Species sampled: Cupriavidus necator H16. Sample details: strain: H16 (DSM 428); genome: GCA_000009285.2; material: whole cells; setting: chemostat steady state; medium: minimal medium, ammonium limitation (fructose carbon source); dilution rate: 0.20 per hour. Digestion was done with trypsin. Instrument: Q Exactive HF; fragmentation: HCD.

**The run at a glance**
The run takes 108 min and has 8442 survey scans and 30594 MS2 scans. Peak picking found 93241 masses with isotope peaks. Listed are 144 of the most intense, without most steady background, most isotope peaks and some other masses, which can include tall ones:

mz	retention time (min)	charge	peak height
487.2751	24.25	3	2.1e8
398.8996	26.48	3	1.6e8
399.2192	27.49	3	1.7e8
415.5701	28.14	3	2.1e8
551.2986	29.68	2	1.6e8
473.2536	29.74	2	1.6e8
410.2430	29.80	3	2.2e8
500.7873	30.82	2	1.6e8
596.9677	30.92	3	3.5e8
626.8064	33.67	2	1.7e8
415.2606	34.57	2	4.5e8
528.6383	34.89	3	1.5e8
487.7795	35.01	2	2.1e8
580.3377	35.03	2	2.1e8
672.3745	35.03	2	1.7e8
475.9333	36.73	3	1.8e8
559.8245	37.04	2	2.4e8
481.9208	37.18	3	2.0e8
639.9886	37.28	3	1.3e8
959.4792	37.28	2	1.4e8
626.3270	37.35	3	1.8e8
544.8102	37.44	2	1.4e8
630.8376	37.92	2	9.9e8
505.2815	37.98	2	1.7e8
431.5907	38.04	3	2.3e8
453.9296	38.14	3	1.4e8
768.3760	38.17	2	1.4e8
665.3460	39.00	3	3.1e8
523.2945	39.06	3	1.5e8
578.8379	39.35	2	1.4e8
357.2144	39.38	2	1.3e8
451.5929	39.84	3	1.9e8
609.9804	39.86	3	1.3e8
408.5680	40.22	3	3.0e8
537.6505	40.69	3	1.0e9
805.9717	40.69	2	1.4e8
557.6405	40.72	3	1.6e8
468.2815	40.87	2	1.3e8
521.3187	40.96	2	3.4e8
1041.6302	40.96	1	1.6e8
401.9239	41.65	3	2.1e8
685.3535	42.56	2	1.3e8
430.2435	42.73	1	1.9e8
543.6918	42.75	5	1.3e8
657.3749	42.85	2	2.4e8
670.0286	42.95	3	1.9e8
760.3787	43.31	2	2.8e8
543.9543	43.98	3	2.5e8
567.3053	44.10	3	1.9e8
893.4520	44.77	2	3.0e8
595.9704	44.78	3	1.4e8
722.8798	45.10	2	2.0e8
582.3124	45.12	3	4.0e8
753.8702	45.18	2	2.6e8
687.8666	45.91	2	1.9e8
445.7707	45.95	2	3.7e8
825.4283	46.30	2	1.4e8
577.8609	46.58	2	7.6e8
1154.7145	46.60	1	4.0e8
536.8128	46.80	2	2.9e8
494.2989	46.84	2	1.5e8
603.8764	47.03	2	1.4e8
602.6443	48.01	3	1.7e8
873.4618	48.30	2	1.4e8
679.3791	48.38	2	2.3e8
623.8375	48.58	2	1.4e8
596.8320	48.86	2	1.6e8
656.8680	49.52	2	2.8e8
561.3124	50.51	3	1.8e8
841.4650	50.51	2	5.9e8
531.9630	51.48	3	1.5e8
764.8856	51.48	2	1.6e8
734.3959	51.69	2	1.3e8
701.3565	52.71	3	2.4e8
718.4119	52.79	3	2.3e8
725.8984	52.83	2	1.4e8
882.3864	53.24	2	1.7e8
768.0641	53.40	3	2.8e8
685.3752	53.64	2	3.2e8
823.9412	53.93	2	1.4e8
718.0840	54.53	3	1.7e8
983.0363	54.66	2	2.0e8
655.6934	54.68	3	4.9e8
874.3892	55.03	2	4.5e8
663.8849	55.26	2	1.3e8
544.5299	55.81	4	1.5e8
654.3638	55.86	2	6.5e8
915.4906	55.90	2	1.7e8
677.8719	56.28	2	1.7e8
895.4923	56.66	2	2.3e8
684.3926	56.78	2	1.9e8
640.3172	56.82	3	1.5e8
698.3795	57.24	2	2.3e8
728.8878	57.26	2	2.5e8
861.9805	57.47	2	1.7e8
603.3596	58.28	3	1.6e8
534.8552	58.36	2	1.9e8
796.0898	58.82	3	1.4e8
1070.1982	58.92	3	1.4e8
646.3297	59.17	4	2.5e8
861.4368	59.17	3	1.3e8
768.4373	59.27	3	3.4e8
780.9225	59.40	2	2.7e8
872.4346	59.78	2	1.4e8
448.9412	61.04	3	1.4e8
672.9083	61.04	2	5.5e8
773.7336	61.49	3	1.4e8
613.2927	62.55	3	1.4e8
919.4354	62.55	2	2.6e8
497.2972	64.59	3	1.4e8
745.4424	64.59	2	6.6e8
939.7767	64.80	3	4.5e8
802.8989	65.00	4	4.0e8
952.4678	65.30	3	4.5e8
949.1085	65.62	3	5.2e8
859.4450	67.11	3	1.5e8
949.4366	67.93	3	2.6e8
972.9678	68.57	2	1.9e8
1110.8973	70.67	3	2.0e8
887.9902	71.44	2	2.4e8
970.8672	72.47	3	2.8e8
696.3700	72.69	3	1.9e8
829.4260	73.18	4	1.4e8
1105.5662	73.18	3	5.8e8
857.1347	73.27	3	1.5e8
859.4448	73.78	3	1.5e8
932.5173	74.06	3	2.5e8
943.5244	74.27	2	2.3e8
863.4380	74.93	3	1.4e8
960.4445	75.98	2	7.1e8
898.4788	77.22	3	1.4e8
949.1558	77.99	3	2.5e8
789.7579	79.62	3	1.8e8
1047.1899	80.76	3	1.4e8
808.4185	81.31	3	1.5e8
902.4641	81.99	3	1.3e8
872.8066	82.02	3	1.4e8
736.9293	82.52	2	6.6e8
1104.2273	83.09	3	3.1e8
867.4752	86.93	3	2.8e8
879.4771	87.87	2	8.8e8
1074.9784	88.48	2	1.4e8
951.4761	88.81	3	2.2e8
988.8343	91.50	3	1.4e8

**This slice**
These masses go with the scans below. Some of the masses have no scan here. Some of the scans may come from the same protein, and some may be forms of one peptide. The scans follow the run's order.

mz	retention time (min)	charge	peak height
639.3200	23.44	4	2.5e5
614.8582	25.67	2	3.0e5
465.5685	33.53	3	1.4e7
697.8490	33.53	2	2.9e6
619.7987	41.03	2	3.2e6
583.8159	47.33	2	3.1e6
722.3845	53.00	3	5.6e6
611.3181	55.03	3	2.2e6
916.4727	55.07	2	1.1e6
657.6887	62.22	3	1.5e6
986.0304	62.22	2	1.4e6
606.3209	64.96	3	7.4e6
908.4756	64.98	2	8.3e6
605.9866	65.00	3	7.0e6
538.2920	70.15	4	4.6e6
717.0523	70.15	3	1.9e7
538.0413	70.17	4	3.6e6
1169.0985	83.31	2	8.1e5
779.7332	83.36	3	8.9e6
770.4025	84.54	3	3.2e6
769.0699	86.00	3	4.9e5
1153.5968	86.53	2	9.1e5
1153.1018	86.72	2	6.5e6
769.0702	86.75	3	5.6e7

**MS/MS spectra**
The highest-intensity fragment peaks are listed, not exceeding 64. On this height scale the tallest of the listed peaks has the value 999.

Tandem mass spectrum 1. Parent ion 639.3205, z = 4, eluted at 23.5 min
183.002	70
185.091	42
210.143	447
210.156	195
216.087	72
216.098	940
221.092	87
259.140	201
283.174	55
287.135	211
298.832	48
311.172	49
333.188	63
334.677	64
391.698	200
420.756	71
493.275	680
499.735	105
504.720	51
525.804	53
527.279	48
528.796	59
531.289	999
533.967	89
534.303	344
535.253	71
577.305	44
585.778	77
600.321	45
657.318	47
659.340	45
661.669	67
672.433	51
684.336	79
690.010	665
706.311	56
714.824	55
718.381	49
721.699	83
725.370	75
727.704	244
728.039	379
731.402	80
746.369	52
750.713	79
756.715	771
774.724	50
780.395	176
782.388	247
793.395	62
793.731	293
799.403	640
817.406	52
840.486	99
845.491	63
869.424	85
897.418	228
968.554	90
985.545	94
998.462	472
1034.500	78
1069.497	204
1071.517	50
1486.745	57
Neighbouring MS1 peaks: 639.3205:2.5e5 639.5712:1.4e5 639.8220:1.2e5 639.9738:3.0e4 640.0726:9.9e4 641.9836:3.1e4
Candidate: SAGASLSSRPLVSGNTATDGGHPTTGR, firm, 99%
From: Pilus assembly protein PilY (pilY2, Q0K7V5)
Fragment matches: 531.289 y_5; 216.098 b_3; 756.715 y_23+++; 690.010 y_21+++; 799.403 y_25+++; 998.462 y_10; 728.039 y_22+++ iso1; 782.388 y_8; 727.704 y_22+++; 897.418 y_9; 287.135 b_4; 1069.497 y_11; 259.140 a_4; 391.698 y_8++; 780.395 y_24+++; 499.735 y_10++; 869.424 y_18++; 1034.500 y_21++; 585.778 y_12++; 725.370 y_7; 535.253 y_11++; 334.677 y_6++; 333.188 y_3; 706.311 y_15-NH3++; 714.824 y_15++; 817.406 b_9

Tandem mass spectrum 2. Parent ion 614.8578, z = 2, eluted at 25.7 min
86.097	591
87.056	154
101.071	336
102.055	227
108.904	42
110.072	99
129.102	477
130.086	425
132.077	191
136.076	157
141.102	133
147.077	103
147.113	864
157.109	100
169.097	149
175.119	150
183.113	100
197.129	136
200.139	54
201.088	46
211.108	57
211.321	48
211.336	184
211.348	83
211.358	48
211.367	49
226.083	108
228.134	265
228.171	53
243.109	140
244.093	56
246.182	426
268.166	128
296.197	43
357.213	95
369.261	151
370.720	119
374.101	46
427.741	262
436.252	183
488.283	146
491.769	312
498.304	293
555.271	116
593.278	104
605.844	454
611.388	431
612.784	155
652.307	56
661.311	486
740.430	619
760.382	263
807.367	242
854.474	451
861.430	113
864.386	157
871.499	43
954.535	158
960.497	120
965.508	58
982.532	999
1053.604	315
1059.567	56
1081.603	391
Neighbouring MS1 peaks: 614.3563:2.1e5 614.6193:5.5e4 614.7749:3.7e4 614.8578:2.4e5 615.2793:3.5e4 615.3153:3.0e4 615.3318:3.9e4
Candidate: RLVELENQVK with an M+1 precursor, firm, 99%
From: PAS sensor domain-containing protein (H16_B1710, Q0K0H9)
Fragment matches: 982.532 b_8; 147.113 y_1; 740.430 b_6; 86.097 imm. L/I; 129.102 y_1-H2O; 605.844 precursor-NH3++; 854.474 b_7; 611.388 b_5; 246.182 y_2; 130.086 y_1-NH3; 1081.603 b_9; 101.071 imm. Q; 1053.604 y_9-H2O; 491.769 b_8++; 498.304 b_4; 228.134 internal-QV; 427.741 b_7++; 102.055 imm. E; 954.535 a_8; 87.056 imm. N; 369.261 b_3; 488.283 y_4; 243.109 internal-NQ; 370.720 b_6++; 226.083 internal-EN-H2O; 357.213 y_3-NH3; 965.508 b_8-NH3; 244.093 internal-EN; 200.139 internal-QV-CO; 228.171 y_2-H2O

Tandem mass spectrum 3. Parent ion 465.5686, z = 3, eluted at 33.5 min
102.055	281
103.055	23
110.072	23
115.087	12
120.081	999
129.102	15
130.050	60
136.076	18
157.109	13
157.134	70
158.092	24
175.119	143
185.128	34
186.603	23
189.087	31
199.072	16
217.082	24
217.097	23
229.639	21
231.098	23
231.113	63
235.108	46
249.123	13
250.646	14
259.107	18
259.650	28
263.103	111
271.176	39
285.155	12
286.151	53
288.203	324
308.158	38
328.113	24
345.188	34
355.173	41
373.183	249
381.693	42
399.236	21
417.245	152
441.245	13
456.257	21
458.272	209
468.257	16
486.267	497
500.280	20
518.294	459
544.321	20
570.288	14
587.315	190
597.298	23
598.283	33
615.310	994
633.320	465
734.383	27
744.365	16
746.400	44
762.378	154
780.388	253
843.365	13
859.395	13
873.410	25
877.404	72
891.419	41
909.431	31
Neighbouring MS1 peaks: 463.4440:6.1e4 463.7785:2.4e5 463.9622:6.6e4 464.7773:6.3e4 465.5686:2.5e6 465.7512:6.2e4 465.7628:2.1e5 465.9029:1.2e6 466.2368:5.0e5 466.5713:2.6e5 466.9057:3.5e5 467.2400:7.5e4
Candidate: RESLEFDTEIR, firm, 99%
From: Carbamoyl dehydratase HypE (hypE, P31905)
Fragment matches: 120.081 imm. F; 615.310 b_5; 486.267 b_4; 633.320 y_5; 518.294 y_4; 288.203 y_2; 102.055 imm. E; 780.388 y_6; 373.183 b_3; 458.272 a_4; 587.315 a_5; 762.378 b_6; 417.245 y_3; 175.119 y_1; 263.103 internal-FD; 877.404 b_7; 286.151 b_2; 235.108 internal-FD-CO; 381.693 b_6++; 355.173 b_3-H2O; 891.419 y_7-H2O; 271.176 y_2-NH3; 308.158 b_5++; 345.188 a_3; 598.283 b_5-NH3; 189.087 internal-ES-CO; 909.431 y_7; 259.650 y_4++; 734.383 a_6; 158.092 y_1-NH3; 217.082 internal-ES; 231.098 internal-TE; 597.298 b_5-H2O; 399.236 y_3-H2O; 500.280 y_4-H2O; 468.257 b_4-H2O; 199.072 internal-ES-H2O; 744.365 b_6-H2O; 250.646 y_4-H2O++; 157.109 y_1-H2O; 859.395 b_7-H2O

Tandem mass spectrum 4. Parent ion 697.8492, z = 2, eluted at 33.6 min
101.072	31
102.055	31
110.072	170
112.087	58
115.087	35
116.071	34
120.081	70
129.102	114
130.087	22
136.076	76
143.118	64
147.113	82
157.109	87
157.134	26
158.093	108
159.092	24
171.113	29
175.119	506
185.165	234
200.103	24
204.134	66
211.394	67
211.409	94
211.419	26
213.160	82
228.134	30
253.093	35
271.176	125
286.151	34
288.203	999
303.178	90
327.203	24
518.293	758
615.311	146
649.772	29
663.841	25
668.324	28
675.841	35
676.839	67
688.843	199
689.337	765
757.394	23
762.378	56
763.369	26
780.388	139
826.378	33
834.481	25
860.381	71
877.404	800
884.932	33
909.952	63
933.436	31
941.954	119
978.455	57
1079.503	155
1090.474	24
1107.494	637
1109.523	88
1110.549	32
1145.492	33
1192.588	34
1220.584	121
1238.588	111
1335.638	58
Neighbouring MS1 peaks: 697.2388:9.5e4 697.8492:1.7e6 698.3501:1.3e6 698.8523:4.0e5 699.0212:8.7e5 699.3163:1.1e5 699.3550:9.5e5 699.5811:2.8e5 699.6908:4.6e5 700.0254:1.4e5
Same neutral mass as scan 3, at another charge and at about the same time. Recurring here: scan 3's b_2, b_5, b_6, b_7, y_1, y_2, y_4 and y_6.
Candidate: RESLEFDTEIR, firm, 99%
From: Carbamoyl dehydratase HypE (hypE, P31905)
Fragment matches: 288.203 y_2; 877.404 b_7; 689.337 precursor-NH3++; 518.293 y_4; 1107.494 b_9; 175.119 y_1; 688.843 precursor-H2O++; 1079.503 a_9; 615.311 b_5; 780.388 y_6; 271.176 y_2-NH3; 1220.584 b_10; 1238.588 y_10; 158.093 y_1-NH3; 157.109 y_1-H2O; 860.381 b_7-NH3; 120.081 imm. F; 112.087 imm. R-NH3; 978.455 b_8; 762.378 b_6; 286.151 b_2; 1192.588 a_10; 102.055 imm. E; 763.369 y_6-NH3; 1090.474 b_9-NH3

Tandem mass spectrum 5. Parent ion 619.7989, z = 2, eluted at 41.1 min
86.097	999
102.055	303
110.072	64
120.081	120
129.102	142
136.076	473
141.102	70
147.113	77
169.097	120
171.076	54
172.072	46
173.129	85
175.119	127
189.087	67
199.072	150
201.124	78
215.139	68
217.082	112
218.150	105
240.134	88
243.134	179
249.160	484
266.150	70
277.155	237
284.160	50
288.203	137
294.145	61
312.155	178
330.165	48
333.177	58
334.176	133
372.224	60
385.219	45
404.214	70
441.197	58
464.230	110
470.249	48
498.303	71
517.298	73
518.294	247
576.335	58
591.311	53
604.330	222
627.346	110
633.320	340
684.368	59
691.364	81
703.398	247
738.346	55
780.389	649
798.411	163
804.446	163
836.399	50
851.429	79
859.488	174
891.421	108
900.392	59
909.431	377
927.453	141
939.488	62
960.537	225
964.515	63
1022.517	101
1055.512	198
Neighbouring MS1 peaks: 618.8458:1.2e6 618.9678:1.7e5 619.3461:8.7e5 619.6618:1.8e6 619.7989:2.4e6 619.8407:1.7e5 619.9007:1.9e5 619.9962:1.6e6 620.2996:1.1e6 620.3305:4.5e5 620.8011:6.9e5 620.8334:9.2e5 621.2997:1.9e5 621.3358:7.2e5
Relative to scan 4, the neutral mass is about 156.10 Da lighter. Recurring here: that scan's y_1, y_2, y_4 and y_6.
Candidate: ESLEFDTEIR, firm, 99%
From: Carbamoyl dehydratase HypE (hypE, P31905)
Fragment matches: 86.097 imm. L/I; 780.389 y_6; 909.431 y_7; 633.320 y_5; 102.055 a_1; 518.294 y_4; 243.134 internal-LE; 312.155 b_3-H2O; 199.072 b_2-H2O; 288.203 y_2; 175.119 y_1; 120.081 imm. F; 217.082 b_2; 891.421 y_7-H2O; 1022.517 y_8; 173.129 internal-SL-CO; 201.124 internal-SL; 215.139 internal-LE-CO; 189.087 a_2; 441.197 b_4-H2O; 330.165 b_3
Further peaks fit a co-eluting peptide: LYGVIDTQLSK (2+, m/z 618.85): 147.113 y_1; 277.155 b_2; 334.176 b_3; 576.335 y_5; 691.364 y_6; 804.446 y_7; 960.537 y_9

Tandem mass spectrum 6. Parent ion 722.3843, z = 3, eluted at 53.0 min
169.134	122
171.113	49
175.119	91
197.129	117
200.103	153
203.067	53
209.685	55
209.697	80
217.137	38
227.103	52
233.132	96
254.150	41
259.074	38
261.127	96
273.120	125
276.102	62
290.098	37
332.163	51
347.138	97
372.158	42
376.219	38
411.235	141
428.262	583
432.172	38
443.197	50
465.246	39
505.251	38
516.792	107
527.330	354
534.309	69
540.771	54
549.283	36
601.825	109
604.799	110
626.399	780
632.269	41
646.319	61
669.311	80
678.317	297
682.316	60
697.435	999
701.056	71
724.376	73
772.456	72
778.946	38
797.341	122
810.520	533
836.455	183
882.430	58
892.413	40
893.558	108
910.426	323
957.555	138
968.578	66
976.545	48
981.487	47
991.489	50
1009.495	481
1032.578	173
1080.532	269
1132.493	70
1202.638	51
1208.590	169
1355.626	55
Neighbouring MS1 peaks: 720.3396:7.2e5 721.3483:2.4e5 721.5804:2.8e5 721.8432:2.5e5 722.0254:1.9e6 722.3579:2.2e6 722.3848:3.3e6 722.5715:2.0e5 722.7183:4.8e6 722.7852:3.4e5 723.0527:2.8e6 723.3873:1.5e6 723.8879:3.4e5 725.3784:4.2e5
Candidate: SDSAALHDLVAQM(ox)LAVVPGVR, firm, 99%
From: Carbamoyl dehydratase HypE (hypE, P31905)
Fragment matches: 697.435 y_7; 626.399 y_6; 428.262 y_4; 810.520 y_8; 1009.495 b_10; 527.330 y_5; 910.426 b_9; 678.317 b_13++; 1080.532 b_11; 1208.590 b_12; 200.103 internal-AQ; 411.235 y_4-NH3; 957.555 y_9; 797.341 b_8; 169.134 internal-VP-CO; 197.129 internal-VP; 604.799 b_12++; 893.558 y_9-CH4SO; 347.138 internal-AQM(ox); 233.132 internal-M(ox)L-CO; 261.127 internal-M(ox)L; 175.119 y_1; 669.311 b_13-H2O++; 701.056 precursor-CH4SO+++; 276.102 internal-QM(ox); 682.316 b_7; 882.430 a_9; 1355.626 b_13; 540.771 b_11++; 203.067 b_2; 332.163 internal-M(ox)LA; 991.489 b_10-H2O; 171.113 internal-VA; 254.150 internal-VPG; 892.413 b_9-H2O; 465.246 internal-HDLV; 432.172 b_5; 505.251 b_10++; 290.098 b_3

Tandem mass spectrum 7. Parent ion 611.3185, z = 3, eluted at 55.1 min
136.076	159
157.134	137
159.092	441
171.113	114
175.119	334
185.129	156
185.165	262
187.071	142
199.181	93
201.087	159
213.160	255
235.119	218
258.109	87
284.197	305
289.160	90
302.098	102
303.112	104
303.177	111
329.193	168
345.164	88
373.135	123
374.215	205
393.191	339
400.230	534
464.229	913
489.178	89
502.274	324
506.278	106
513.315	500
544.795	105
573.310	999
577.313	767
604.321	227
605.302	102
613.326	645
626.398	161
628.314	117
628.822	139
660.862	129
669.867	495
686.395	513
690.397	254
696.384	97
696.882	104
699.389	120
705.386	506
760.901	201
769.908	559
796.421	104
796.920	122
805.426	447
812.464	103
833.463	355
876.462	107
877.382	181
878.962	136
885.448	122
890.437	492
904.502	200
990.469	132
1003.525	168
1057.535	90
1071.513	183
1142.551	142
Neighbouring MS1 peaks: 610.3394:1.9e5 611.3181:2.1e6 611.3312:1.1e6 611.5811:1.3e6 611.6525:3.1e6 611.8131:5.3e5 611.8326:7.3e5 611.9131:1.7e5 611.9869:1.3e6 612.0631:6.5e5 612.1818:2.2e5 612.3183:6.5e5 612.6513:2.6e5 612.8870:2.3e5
Candidate: LVAIC(cam)AAADADALLAAM(ox)R, firm, 99%
From: Carbamoyl dehydratase HypE (hypE, P31905)
Fragment matches: 464.229 y_4; 577.313 y_5; 400.230 y_4-CH4SO; 513.315 y_5-CH4SO; 393.191 y_3; 175.119 y_1; 284.197 b_3; 185.165 a_2; 213.160 b_2; 690.397 y_6; 1071.513 b_11; 329.193 y_3-CH4SO; 626.398 y_6-CH4SO; 1142.551 b_12; 373.135 internal-ADAD; 885.448 b_9; 699.389 b_7; 876.462 y_8; 303.112 internal-C(cam)AA; 812.464 y_8-CH4SO; 302.098 internal-DAD; 289.160 y_5++; 258.109 internal-AAD
Further peaks fit a co-eluting peptide: GRDIYLGDIWPTSEEIHALMK (4+, m/z 611.81): 605.302 b_5; 890.437 b_8; 1003.525 b_9; 1057.535 y_9

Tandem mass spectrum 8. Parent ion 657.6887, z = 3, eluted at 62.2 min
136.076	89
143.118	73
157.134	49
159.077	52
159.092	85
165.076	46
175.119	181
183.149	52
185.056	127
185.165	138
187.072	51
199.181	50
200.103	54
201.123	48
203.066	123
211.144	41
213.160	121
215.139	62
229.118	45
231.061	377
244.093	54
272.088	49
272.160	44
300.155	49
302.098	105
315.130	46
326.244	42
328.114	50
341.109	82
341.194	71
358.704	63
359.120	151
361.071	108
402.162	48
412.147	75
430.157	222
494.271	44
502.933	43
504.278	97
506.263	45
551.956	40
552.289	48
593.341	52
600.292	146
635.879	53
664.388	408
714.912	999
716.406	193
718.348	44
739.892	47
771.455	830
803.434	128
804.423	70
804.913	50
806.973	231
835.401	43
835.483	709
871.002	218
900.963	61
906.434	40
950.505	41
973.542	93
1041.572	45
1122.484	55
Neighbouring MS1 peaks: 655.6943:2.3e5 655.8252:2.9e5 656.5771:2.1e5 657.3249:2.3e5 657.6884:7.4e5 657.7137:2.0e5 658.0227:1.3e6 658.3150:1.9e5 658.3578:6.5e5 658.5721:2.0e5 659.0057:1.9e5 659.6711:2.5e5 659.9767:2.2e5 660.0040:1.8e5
Candidate: DDAGAITGIVAVIRDETVR, firm, 99%
From: PAS sensor domain-containing protein (H16_B1710, Q0K0H9)
Fragment matches: 714.912 y_13++; 771.455 y_14++; 835.483 y_16++; 664.388 y_12++; 231.061 b_2; 806.973 y_15++; 430.157 b_5; 871.002 y_17++; 175.119 y_1; 359.120 b_4; 185.165 internal-IV-CO; 203.066 a_2; 213.160 internal-IV; 302.098 b_3; 504.278 y_4; 341.109 b_4-H2O; 412.147 b_5-H2O; 215.139 internal-IT; 200.103 internal-AGA; 244.093 internal-DAG; 635.879 y_11++; 159.077 internal-TG; 187.072 internal-DA; 402.162 a_5; 201.123 internal-TV; 315.130 internal-DAGA; 1041.572 y_9-NH3; 272.160 internal-ITG

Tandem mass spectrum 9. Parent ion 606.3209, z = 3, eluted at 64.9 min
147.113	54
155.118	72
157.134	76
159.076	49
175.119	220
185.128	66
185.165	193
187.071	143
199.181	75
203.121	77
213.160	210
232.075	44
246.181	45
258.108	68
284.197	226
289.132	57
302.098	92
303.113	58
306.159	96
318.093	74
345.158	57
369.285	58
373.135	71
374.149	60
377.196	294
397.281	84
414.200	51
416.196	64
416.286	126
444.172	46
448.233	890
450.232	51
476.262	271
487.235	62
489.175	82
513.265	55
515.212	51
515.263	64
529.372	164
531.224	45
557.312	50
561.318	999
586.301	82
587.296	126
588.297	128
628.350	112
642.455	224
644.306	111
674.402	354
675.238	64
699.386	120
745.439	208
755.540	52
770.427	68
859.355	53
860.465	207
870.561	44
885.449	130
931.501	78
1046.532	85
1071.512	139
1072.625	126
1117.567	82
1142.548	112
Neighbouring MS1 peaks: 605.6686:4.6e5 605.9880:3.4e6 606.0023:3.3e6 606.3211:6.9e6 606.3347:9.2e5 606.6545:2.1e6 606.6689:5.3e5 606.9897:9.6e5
Candidate: LVAIC(cam)AAADADALLAAMR with an M+1 precursor, firm, 99%
From: Carbamoyl dehydratase HypE (hypE, P31905)
Fragment matches: 561.318 y_5; 448.233 y_4; 674.402 y_6; 377.196 y_3; 284.197 b_3; 175.119 y_1; 213.160 b_2; 745.439 y_7; 860.465 y_8; 185.165 a_2; 187.071 internal-AD; 1071.512 b_11; 885.449 b_9; 699.386 b_7; 1142.548 b_12; 628.350 b_6; 306.159 y_2; 302.098 internal-DAD; 1046.532 y_10; 397.281 b_4; 1117.567 y_11; 931.501 y_9; 157.134 internal-AI-CO; 373.135 internal-ADAD; 258.108 internal-AAD; 770.427 b_8; 185.128 internal-AI; 416.196 internal-AIC(cam)A; 374.149 internal-C(cam)AAA; 303.113 internal-C(cam)AA; 369.285 a_4; 345.158 internal-AIC(cam); 289.132 y_2-NH3; 557.312 b_5; 159.076 internal-AD-CO; 232.075 internal-C(cam)A

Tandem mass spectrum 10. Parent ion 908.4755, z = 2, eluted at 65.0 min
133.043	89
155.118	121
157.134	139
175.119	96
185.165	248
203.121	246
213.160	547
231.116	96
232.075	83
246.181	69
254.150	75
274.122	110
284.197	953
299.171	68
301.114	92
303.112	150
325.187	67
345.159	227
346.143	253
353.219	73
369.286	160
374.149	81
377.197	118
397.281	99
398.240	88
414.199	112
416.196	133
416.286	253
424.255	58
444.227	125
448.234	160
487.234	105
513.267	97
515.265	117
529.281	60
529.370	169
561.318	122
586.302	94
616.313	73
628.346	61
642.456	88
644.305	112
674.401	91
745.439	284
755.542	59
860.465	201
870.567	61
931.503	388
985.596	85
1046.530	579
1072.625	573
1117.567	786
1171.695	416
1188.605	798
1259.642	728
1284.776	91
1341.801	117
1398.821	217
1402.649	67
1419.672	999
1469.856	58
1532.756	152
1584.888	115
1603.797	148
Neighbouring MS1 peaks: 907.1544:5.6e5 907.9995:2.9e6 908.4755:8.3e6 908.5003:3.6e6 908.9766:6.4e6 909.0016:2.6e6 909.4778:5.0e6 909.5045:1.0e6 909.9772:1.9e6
Against scan 7, this peptide measures about 16.00 Da lighter. The peaks in common include that scan's b_2, b_3 and y_1. Shifted by that mass: scan 7's y_3 to 377.197, y_4 to 448.234, y_5 to 561.318, y_6 to 674.401, y_8 to 860.465.
Candidate: LVAIC(cam)AAADADALLAAMR, firm, 99%
From: Carbamoyl dehydratase HypE (hypE, P31905)
Fragment matches: 1419.672 y_14; 284.197 b_3; 1188.605 y_12; 1117.567 y_11; 1259.642 y_13; 1046.530 y_10; 213.160 b_2; 931.503 y_9; 745.439 y_7; 185.165 a_2; 345.159 internal-AIC(cam); 860.465 y_8; 448.234 y_4; 369.286 a_4; 1532.756 y_15; 303.112 internal-C(cam)AA; 1603.797 y_16; 416.196 internal-AIC(cam)A; 444.227 internal-VAIC(cam); 561.318 y_5; 377.197 y_3; 274.122 internal-IC(cam); 397.281 b_4; 175.119 y_1; 674.401 y_6; 133.043 imm. C(cam); 232.075 internal-C(cam)A; 374.149 internal-C(cam)AAA; 1402.649 y_14-NH3; 628.346 b_6
Further peaks fit a co-eluting peptide: VMDAGGLVSDDIIIGLVK (2+, m/z 908.00): 231.116 b_2; 246.181 y_2; 346.143 b_3; 416.286 y_4; 529.370 y_5; 642.456 y_6; 644.305 b_7; 755.542 y_7; 870.567 y_8; 985.596 y_9; 1072.625 y_10; 1171.695 y_11; 1284.776 y_12; 1341.801 y_13; 1398.821 y_14; 1469.856 y_15; 1584.888 y_16

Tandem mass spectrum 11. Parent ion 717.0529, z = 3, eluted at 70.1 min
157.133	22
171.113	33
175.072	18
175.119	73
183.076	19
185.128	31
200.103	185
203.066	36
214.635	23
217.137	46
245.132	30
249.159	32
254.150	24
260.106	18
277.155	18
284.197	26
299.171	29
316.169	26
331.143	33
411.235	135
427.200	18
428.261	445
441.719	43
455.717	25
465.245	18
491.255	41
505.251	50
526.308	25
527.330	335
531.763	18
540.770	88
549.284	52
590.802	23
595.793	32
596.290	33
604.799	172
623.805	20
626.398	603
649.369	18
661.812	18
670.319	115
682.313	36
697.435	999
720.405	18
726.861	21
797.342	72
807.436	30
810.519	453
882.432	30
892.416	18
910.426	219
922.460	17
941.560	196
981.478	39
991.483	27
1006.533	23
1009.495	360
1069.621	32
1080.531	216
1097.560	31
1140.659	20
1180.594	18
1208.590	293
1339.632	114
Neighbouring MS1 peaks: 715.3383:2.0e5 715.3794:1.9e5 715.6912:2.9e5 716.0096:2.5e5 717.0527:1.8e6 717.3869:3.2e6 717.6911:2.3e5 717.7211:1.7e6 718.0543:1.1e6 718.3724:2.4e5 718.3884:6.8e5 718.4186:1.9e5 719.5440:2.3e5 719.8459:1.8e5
Relative to scan 6, the neutral mass is about 15.99 Da lighter. The peaks in common include that scan's b_12, b_12++, y_1, y_4, y_5, y_6, y_7 and y_8. Shifted by that mass, divided by the ion's charge: scan 6's b_13 to 1339.632, b_13++ to 670.319, y_9 to 941.560.
Candidate: SDSAALHDLVAQMLAVVPGVR, firm, 99%
From: Carbamoyl dehydratase HypE (hypE, P31905)
Fragment matches: 697.435 y_7; 626.398 y_6; 810.519 y_8; 428.261 y_4; 1009.495 b_10; 527.330 y_5; 1208.590 b_12; 910.426 b_9; 1080.531 b_11; 941.560 y_9; 200.103 internal-AQ; 604.799 b_12++; 411.235 y_4-NH3; 670.319 b_13++; 1339.632 b_13; 540.770 b_11++; 175.119 y_1; 797.342 b_8; 505.251 b_10++; 217.137 internal-ML-CO; 203.066 b_2; 682.313 b_7; 171.113 internal-VA; 331.143 internal-AQM; 596.290 b_12-NH3++; 1069.621 y_10; 595.793 b_12-H2O++; 185.128 internal-AL; 245.132 internal-ML; 882.432 a_9; 299.171 internal-VAQ; 991.483 b_10-H2O; 284.197 internal-LVA; 316.169 internal-MLA; 455.717 b_9++; 254.150 internal-VPG; 214.635 y_4++; 157.133 internal-AL-CO; 726.861 b_14++; 1140.659 y_11; 531.763 b_11-H2O++; 892.416 b_9-H2O; 260.106 internal-QM; 175.072 a_2; 1180.594 a_12; 465.245 internal-HDLV; 661.812 b_13-NH3++

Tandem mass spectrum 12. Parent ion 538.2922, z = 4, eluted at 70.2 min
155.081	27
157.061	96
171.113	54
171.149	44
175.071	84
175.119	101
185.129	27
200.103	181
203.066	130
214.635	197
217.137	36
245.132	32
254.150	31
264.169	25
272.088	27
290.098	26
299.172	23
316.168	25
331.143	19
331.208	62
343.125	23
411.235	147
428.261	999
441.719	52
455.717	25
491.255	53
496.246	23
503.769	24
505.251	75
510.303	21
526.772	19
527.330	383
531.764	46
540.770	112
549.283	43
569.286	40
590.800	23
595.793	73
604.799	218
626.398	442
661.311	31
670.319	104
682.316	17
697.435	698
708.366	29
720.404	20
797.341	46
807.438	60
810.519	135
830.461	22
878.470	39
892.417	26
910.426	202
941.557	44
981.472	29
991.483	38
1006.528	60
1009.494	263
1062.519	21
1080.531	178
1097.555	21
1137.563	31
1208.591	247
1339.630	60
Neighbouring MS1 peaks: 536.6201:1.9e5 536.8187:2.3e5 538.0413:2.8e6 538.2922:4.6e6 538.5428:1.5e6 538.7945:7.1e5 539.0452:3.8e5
Candidate: SDSAALHDLVAQMLAVVPGVR with an M+1 precursor, firm, 99%
From: Carbamoyl dehydratase HypE (hypE, P31905)
Fragment matches: 428.261 y_4; 697.435 y_7; 626.398 y_6; 527.330 y_5; 1009.494 b_10; 1208.591 b_12; 604.799 b_12++; 910.426 b_9; 214.635 y_4++; 200.103 internal-AQ; 1080.531 b_11; 411.235 y_4-NH3; 810.519 y_8; 203.066 b_2; 540.770 b_11++; 670.319 b_13++; 175.119 y_1; 175.071 a_2; 505.251 b_10++; 595.793 b_12-H2O++; 331.208 y_3; 1339.630 b_13; 171.113 internal-VA; 531.764 b_11-H2O++; 797.341 b_8; 941.557 y_9; 991.483 b_10-H2O; 217.137 internal-ML-CO; 245.132 internal-ML; 661.311 b_13-H2O++; 254.150 internal-VPG; 272.088 b_3-H2O; 185.129 internal-AL; 155.081 internal-PG; 892.417 b_9-H2O; 290.098 b_3; 264.169 y_5++; 316.168 internal-MLA; 455.717 b_9++; 496.246 b_10-H2O++; 343.125 b_4-H2O; 299.172 internal-VAQ; 1062.519 b_11-H2O; 510.303 y_5-NH3; 331.143 internal-AQM; 682.316 b_7

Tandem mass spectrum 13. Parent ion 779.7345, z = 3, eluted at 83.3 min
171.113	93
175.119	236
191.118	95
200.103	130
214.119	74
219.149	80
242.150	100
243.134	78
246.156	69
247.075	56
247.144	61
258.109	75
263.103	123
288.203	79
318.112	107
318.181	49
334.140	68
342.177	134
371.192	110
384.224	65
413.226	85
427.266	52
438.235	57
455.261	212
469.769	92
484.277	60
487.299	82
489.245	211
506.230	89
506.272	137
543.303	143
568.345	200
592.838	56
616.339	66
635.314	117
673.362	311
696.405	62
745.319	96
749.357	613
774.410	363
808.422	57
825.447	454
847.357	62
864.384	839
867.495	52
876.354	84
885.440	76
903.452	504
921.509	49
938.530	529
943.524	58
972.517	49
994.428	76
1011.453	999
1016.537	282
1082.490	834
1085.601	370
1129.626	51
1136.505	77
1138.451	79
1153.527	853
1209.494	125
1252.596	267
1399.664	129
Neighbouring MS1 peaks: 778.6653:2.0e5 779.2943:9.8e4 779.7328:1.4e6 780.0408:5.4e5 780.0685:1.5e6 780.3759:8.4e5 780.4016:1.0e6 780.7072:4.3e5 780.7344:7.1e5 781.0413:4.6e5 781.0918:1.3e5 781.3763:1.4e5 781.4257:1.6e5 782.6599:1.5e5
Candidate: AAAQLIQELFVAAFDNEW(diox)LR, good, 90%
From: Carbamoyl dehydratase HypE (hypE, P31905)
Fragment matches: 1011.453 y_7; 1153.527 y_9; 864.384 y_6; 1082.490 y_8; 749.357 y_5; 938.530 b_9; 825.447 b_8; 1085.601 b_10; 1252.596 y_10; 175.119 y_1; 455.261 b_5; 489.245 y_3-NH3; 568.345 b_6; 506.272 y_3; 342.177 b_4; 200.103 internal-AQ; 1399.664 y_11; 263.103 internal-FD; 635.314 y_4; 371.192 internal-IQE; 242.150 internal-QL; 171.113 internal-VA; 506.230 y_7++; 219.149 internal-FV-CO; 288.203 y_2; 243.134 internal-EL; 1136.505 y_9-NH3; 994.428 y_7-NH3; 258.109 internal-QE; 214.119 b_3; 334.140 internal-AFD; 384.224 internal-AAQL; 847.357 y_6-NH3; 696.405 b_7; 247.144 internal-FV; 484.277 internal-LIQE; 438.235 b_5-NH3; 808.422 b_8-NH3; 427.266 a_5; 318.181 internal-FVA; 921.509 b_9-NH3

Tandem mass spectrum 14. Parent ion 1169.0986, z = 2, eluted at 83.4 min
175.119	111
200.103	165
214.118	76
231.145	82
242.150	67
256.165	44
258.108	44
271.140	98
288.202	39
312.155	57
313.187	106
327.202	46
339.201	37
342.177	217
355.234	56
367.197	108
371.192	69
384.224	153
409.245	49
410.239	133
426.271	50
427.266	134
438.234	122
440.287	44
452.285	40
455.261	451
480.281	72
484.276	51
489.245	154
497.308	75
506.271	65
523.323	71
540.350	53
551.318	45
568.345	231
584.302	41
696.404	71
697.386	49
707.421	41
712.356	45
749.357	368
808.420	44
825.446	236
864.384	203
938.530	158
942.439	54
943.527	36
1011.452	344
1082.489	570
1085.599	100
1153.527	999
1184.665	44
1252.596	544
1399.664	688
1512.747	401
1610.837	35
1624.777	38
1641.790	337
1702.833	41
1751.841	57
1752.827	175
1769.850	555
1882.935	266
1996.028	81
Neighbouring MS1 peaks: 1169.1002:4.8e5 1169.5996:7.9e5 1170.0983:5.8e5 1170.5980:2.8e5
The same neutral mass as scan 13, in a different charge state and at about the same time. Shared peaks include scan 13's y_3, y_5, y_6, y_7, y_8, y_9, y_10 and y_11.
Candidate: AAAQLIQELFVAAFDNEW(diox)LR, good, 90%
From: Carbamoyl dehydratase HypE (hypE, P31905)
Fragment matches: 1153.527 y_9; 1399.664 y_11; 1082.489 y_8; 1769.850 y_14; 1252.596 y_10; 455.261 b_5; 1512.747 y_12; 749.357 y_5; 1011.452 y_7; 1641.790 y_13; 1882.935 y_15; 825.446 b_8; 568.345 b_6; 342.177 b_4; 864.384 y_6; 1752.827 y_14-NH3; 200.103 internal-AQ; 938.530 b_9; 489.245 y_3-NH3; 384.224 internal-AAQL; 427.266 a_5; 438.234 b_5-NH3; 175.119 y_1; 313.187 internal-AQL; 1085.599 b_10; 271.140 internal-AAQ; 1996.028 y_16; 214.118 b_3; 696.404 b_7; 371.192 internal-IQE; 242.150 internal-QL; 506.271 y_3; 1751.841 y_14-H2O; 355.234 internal-QLI; 540.350 a_6; 484.276 internal-LIQE; 426.271 internal-AQLI; 551.318 b_6-NH3; 808.420 b_8-NH3; 1184.665 b_11; 258.108 internal-QE; 288.202 y_2; 1624.777 y_13-NH3

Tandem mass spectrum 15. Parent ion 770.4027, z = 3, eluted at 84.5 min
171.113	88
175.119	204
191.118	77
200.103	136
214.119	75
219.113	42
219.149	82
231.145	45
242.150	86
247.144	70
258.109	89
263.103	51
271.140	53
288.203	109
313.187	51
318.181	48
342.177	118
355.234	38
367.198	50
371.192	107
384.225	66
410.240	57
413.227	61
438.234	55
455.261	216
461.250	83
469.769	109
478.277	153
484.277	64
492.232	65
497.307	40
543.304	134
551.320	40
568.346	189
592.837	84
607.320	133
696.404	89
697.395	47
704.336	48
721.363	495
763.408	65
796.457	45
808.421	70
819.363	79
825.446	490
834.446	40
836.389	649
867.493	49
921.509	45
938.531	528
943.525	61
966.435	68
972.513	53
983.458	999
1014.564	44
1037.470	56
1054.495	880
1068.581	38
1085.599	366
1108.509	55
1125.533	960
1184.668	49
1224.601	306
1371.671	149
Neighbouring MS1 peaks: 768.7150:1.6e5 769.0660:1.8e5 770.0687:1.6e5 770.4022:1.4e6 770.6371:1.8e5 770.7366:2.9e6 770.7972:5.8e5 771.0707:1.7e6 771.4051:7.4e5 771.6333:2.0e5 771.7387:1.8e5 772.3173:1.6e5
Relative to scan 13, the neutral mass is about 28.00 Da lighter. Shared peaks include scan 13's b_5, b_6, b_7, b_8, b_9, b_10, y_1 and y_2. Moved by the same mass: that scan's y_3 to 478.277, y_4 to 607.320, y_5 to 721.363, y_6 to 836.389, y_7 to 983.458.
Candidate: AAAQLIQELFVAAFDNEW(kyn)LR, good, 90%
From: Carbamoyl dehydratase HypE (hypE, P31905)
Fragment matches: 983.458 y_7; 1125.533 y_9; 1054.495 y_8; 836.389 y_6; 938.531 b_9; 721.363 y_5; 825.446 b_8; 1085.599 b_10; 1224.601 y_10; 455.261 b_5; 175.119 y_1; 568.346 b_6; 478.277 y_3; 1371.671 y_11; 200.103 internal-AQ; 607.320 y_4; 342.177 b_4; 288.203 y_2; 371.192 internal-IQE; 258.109 internal-QE; 696.404 b_7; 171.113 internal-VA; 242.150 internal-QL; 461.250 y_3-NH3; 219.149 internal-FV-CO; 819.363 y_6-NH3; 191.118 internal-AF-CO; 214.119 b_3; 247.144 internal-FV; 808.421 b_8-NH3; 966.435 y_7-NH3; 384.225 internal-AAQL; 492.232 y_7++; 484.277 internal-LIQE; 1037.470 y_8-NH3; 438.234 b_5-NH3; 1108.509 y_9-NH3; 271.140 internal-AAQ; 263.103 internal-FD; 313.187 internal-AQL; 1184.668 b_11; 318.181 internal-FVA; 704.336 y_5-NH3; 921.509 b_9-NH3; 219.113 internal-AF; 551.320 b_6-NH3; 1068.581 b_10-NH3; 355.234 internal-QLI

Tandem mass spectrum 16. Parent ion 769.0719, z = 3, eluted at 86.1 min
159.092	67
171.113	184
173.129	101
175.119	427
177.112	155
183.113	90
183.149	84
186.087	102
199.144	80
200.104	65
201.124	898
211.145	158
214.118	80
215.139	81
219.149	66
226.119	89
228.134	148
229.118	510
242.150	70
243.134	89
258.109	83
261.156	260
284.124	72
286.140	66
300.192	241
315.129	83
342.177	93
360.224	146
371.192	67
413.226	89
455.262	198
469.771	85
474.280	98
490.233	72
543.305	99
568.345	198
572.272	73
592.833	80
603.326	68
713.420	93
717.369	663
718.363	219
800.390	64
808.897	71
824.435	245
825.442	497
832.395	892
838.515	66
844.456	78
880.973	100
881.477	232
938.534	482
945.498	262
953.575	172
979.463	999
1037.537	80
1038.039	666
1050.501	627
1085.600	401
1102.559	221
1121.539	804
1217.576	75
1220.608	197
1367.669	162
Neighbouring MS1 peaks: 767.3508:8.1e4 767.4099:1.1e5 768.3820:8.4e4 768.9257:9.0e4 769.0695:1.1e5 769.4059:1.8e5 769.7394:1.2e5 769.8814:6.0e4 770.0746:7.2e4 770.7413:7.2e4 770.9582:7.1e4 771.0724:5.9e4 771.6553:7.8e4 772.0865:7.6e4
Compared with scan 15, this peptide measures about 3.99 Da lighter. Recurring here: scan 15's b_3, b_4, b_5, b_6, b_8, b_9, b_10 and y_1. Moved by the same mass: that scan's y_3 to 474.280, y_4 to 603.326, y_5 to 717.369, y_6 to 832.395, y_7 to 979.463.
Candidate: AAAQLIQELFVAAFDNEWLR, firm, 99%
From: Carbamoyl dehydratase HypE (hypE, P31905)
Fragment matches: 979.463 y_7; 832.395 y_6; 1121.539 y_9; 1038.039 y_17-NH3++; 717.369 y_5; 1050.501 y_8; 825.442 b_8; 938.534 b_9; 175.119 y_1; 1085.600 b_10; 568.345 b_6; 455.262 b_5; 1220.608 y_10; 171.113 internal-VA; 1367.669 y_11; 474.280 y_3; 342.177 b_4; 243.134 internal-EL; 258.109 internal-QE; 215.139 internal-EL-CO; 1037.537 y_17-H2O++; 214.118 b_3; 490.233 y_7++; 242.150 internal-QL; 603.326 y_4; 371.192 internal-IQE; 159.092 imm. W; 200.104 internal-AQ

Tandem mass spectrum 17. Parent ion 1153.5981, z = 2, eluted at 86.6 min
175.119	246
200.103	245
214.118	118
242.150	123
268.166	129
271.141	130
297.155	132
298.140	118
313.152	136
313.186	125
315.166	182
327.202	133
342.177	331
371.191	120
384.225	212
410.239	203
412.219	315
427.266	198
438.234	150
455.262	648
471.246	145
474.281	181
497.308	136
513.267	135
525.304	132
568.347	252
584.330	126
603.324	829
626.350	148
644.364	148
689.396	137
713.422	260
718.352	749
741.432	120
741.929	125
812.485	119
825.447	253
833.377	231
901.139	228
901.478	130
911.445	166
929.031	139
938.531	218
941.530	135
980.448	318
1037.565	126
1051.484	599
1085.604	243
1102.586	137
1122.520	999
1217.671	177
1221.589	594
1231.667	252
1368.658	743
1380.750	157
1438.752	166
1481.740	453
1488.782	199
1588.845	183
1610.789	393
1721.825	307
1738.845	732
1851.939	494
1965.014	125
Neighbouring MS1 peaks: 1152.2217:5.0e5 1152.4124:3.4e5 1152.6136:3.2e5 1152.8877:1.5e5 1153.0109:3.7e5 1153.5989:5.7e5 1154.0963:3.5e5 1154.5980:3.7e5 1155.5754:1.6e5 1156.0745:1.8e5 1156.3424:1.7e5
Relative to scan 16, the neutral mass is about 0.99 Da heavier. The peaks in common include that scan's b_5, b_6, b_8, b_9, b_10, y_1, y_3 and y_4. Shifted by that mass: scan 16's y_5 to 718.352, y_6 to 833.377, y_7 to 980.448, y_8 to 1051.484, y_9 to 1122.520.
Candidate: AAAQLIQELFVAAFDN(deam)EWLR, firm, 99%
From: Carbamoyl dehydratase HypE (hypE, P31905)
Fragment matches: 1122.520 y_9; 603.324 y_4; 718.352 y_5; 1368.658 y_11; 1738.845 y_14; 455.262 b_5; 1051.484 y_8; 1221.589 y_10; 1851.939 y_15; 1481.740 y_12; 1610.789 y_13; 342.177 b_4; 980.448 y_7; 1721.825 y_14-NH3; 825.447 b_8; 568.347 b_6; 175.119 y_1; 200.103 internal-AQ; 1085.604 b_10; 833.377 y_6; 938.531 b_9; 384.225 internal-AAQL; 427.266 a_5; 1588.845 b_15; 474.281 y_3; 438.234 b_5-NH3; 271.141 internal-AAQ; 1965.014 y_16; 313.186 internal-AQL; 242.150 internal-QL; 371.191 internal-IQE; 214.118 b_3

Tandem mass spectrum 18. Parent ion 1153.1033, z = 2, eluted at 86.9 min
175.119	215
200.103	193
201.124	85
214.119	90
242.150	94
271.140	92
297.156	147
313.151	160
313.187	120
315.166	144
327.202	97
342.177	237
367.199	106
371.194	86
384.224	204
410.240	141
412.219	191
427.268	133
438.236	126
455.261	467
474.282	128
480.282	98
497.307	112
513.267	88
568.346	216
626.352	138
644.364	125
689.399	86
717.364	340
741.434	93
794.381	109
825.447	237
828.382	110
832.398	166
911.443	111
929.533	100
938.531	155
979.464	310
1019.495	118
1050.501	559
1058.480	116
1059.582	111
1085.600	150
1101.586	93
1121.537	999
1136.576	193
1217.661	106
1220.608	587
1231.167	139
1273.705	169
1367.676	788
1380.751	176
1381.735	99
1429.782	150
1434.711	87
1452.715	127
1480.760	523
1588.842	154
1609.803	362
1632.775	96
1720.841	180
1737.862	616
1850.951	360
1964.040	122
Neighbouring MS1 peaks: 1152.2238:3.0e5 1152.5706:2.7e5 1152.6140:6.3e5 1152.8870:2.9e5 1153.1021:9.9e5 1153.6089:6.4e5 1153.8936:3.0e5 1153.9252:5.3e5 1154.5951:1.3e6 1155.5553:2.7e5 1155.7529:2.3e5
The same neutral mass as scan 16, in a different charge state. The peaks in common include that scan's y_3, y_5, y_6, y_7, y_8, y_9, y_10 and y_11.
Candidate: AAAQLIQELFVAAFDNEWLR, firm, 99%
From: Carbamoyl dehydratase HypE (hypE, P31905)
Fragment matches: 1121.537 y_9; 1367.676 y_11; 1737.862 y_14; 1220.608 y_10; 1050.501 y_8; 1480.760 y_12; 455.261 b_5; 1609.803 y_13; 1850.951 y_15; 717.364 y_5; 979.464 y_7; 825.447 b_8; 342.177 b_4; 568.346 b_6; 175.119 y_1; 384.224 internal-AAQL; 200.103 internal-AQ; 1720.841 y_14-NH3; 832.398 y_6; 938.531 b_9; 1588.842 b_15; 1085.600 b_10; 427.268 a_5; 474.282 y_3; 438.236 b_5-NH3; 1964.040 y_16; 313.187 internal-AQL; 242.150 internal-QL; 271.140 internal-AAQ; 214.119 b_3; 371.194 internal-IQE

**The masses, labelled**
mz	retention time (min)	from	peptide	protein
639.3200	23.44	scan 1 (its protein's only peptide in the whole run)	SAGASLSSRPLVSGNTATDGGHPTTGR	pilY2 (rests on one peptide)
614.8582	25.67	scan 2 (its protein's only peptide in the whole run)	RLVELENQVK with an M+1 precursor	PAS sensor domain-containing protein (Q0K0H9) (rests on one peptide)
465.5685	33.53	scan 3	RESLEFDTEIR	hypE
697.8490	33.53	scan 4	RESLEFDTEIR	hypE
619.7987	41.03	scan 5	ESLEFDTEIR	hypE
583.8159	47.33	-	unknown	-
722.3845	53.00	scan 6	SDSAALHDLVAQM(ox)LAVVPGVR	hypE
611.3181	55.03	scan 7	LVAIC(cam)AAADADALLAAM(ox)R	hypE
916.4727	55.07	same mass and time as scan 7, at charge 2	LVAIC(cam)AAADADALLAAM(ox)R	hypE
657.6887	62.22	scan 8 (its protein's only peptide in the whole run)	DDAGAITGIVAVIRDETVR	PAS sensor domain-containing protein (Q0K0H9) (rests on one peptide)
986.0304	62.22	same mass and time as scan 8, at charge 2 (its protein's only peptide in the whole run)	DDAGAITGIVAVIRDETVR	PAS sensor domain-containing protein (Q0K0H9) (rests on one peptide)
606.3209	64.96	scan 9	LVAIC(cam)AAADADALLAAMR with an M+1 precursor	hypE
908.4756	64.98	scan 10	LVAIC(cam)AAADADALLAAMR	hypE
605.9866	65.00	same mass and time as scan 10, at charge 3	LVAIC(cam)AAADADALLAAMR	hypE
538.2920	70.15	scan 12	SDSAALHDLVAQMLAVVPGVR with an M+1 precursor	hypE
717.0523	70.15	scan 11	SDSAALHDLVAQMLAVVPGVR	hypE
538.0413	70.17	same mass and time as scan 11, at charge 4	SDSAALHDLVAQMLAVVPGVR	hypE
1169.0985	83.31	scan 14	AAAQLIQELFVAAFDNEW(diox)LR	hypE
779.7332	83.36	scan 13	AAAQLIQELFVAAFDNEW(diox)LR	hypE
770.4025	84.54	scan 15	AAAQLIQELFVAAFDNEW(kyn)LR	hypE
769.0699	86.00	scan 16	AAAQLIQELFVAAFDNEWLR	hypE
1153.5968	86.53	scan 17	AAAQLIQELFVAAFDN(deam)EWLR	hypE
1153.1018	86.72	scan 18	AAAQLIQELFVAAFDNEWLR	hypE
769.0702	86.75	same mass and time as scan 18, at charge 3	AAAQLIQELFVAAFDNEWLR	hypE

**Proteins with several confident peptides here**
- Scans 2 and 8: 2 peptides of PAS sensor domain-containing protein (H16_B1710, Q0K0H9). These scans cover residues 105-123 and 133-142 of its 145 residues.
- Scans 3, 4, 5, 6, 7, 9, 10, 11, 12, 13, 14, 15, 16, 17 and 18: 5 peptides of Carbamoyl dehydratase HypE (hypE, P31905). These scans cover residues 30-49, 199-230 and 288-305 of its 351 residues.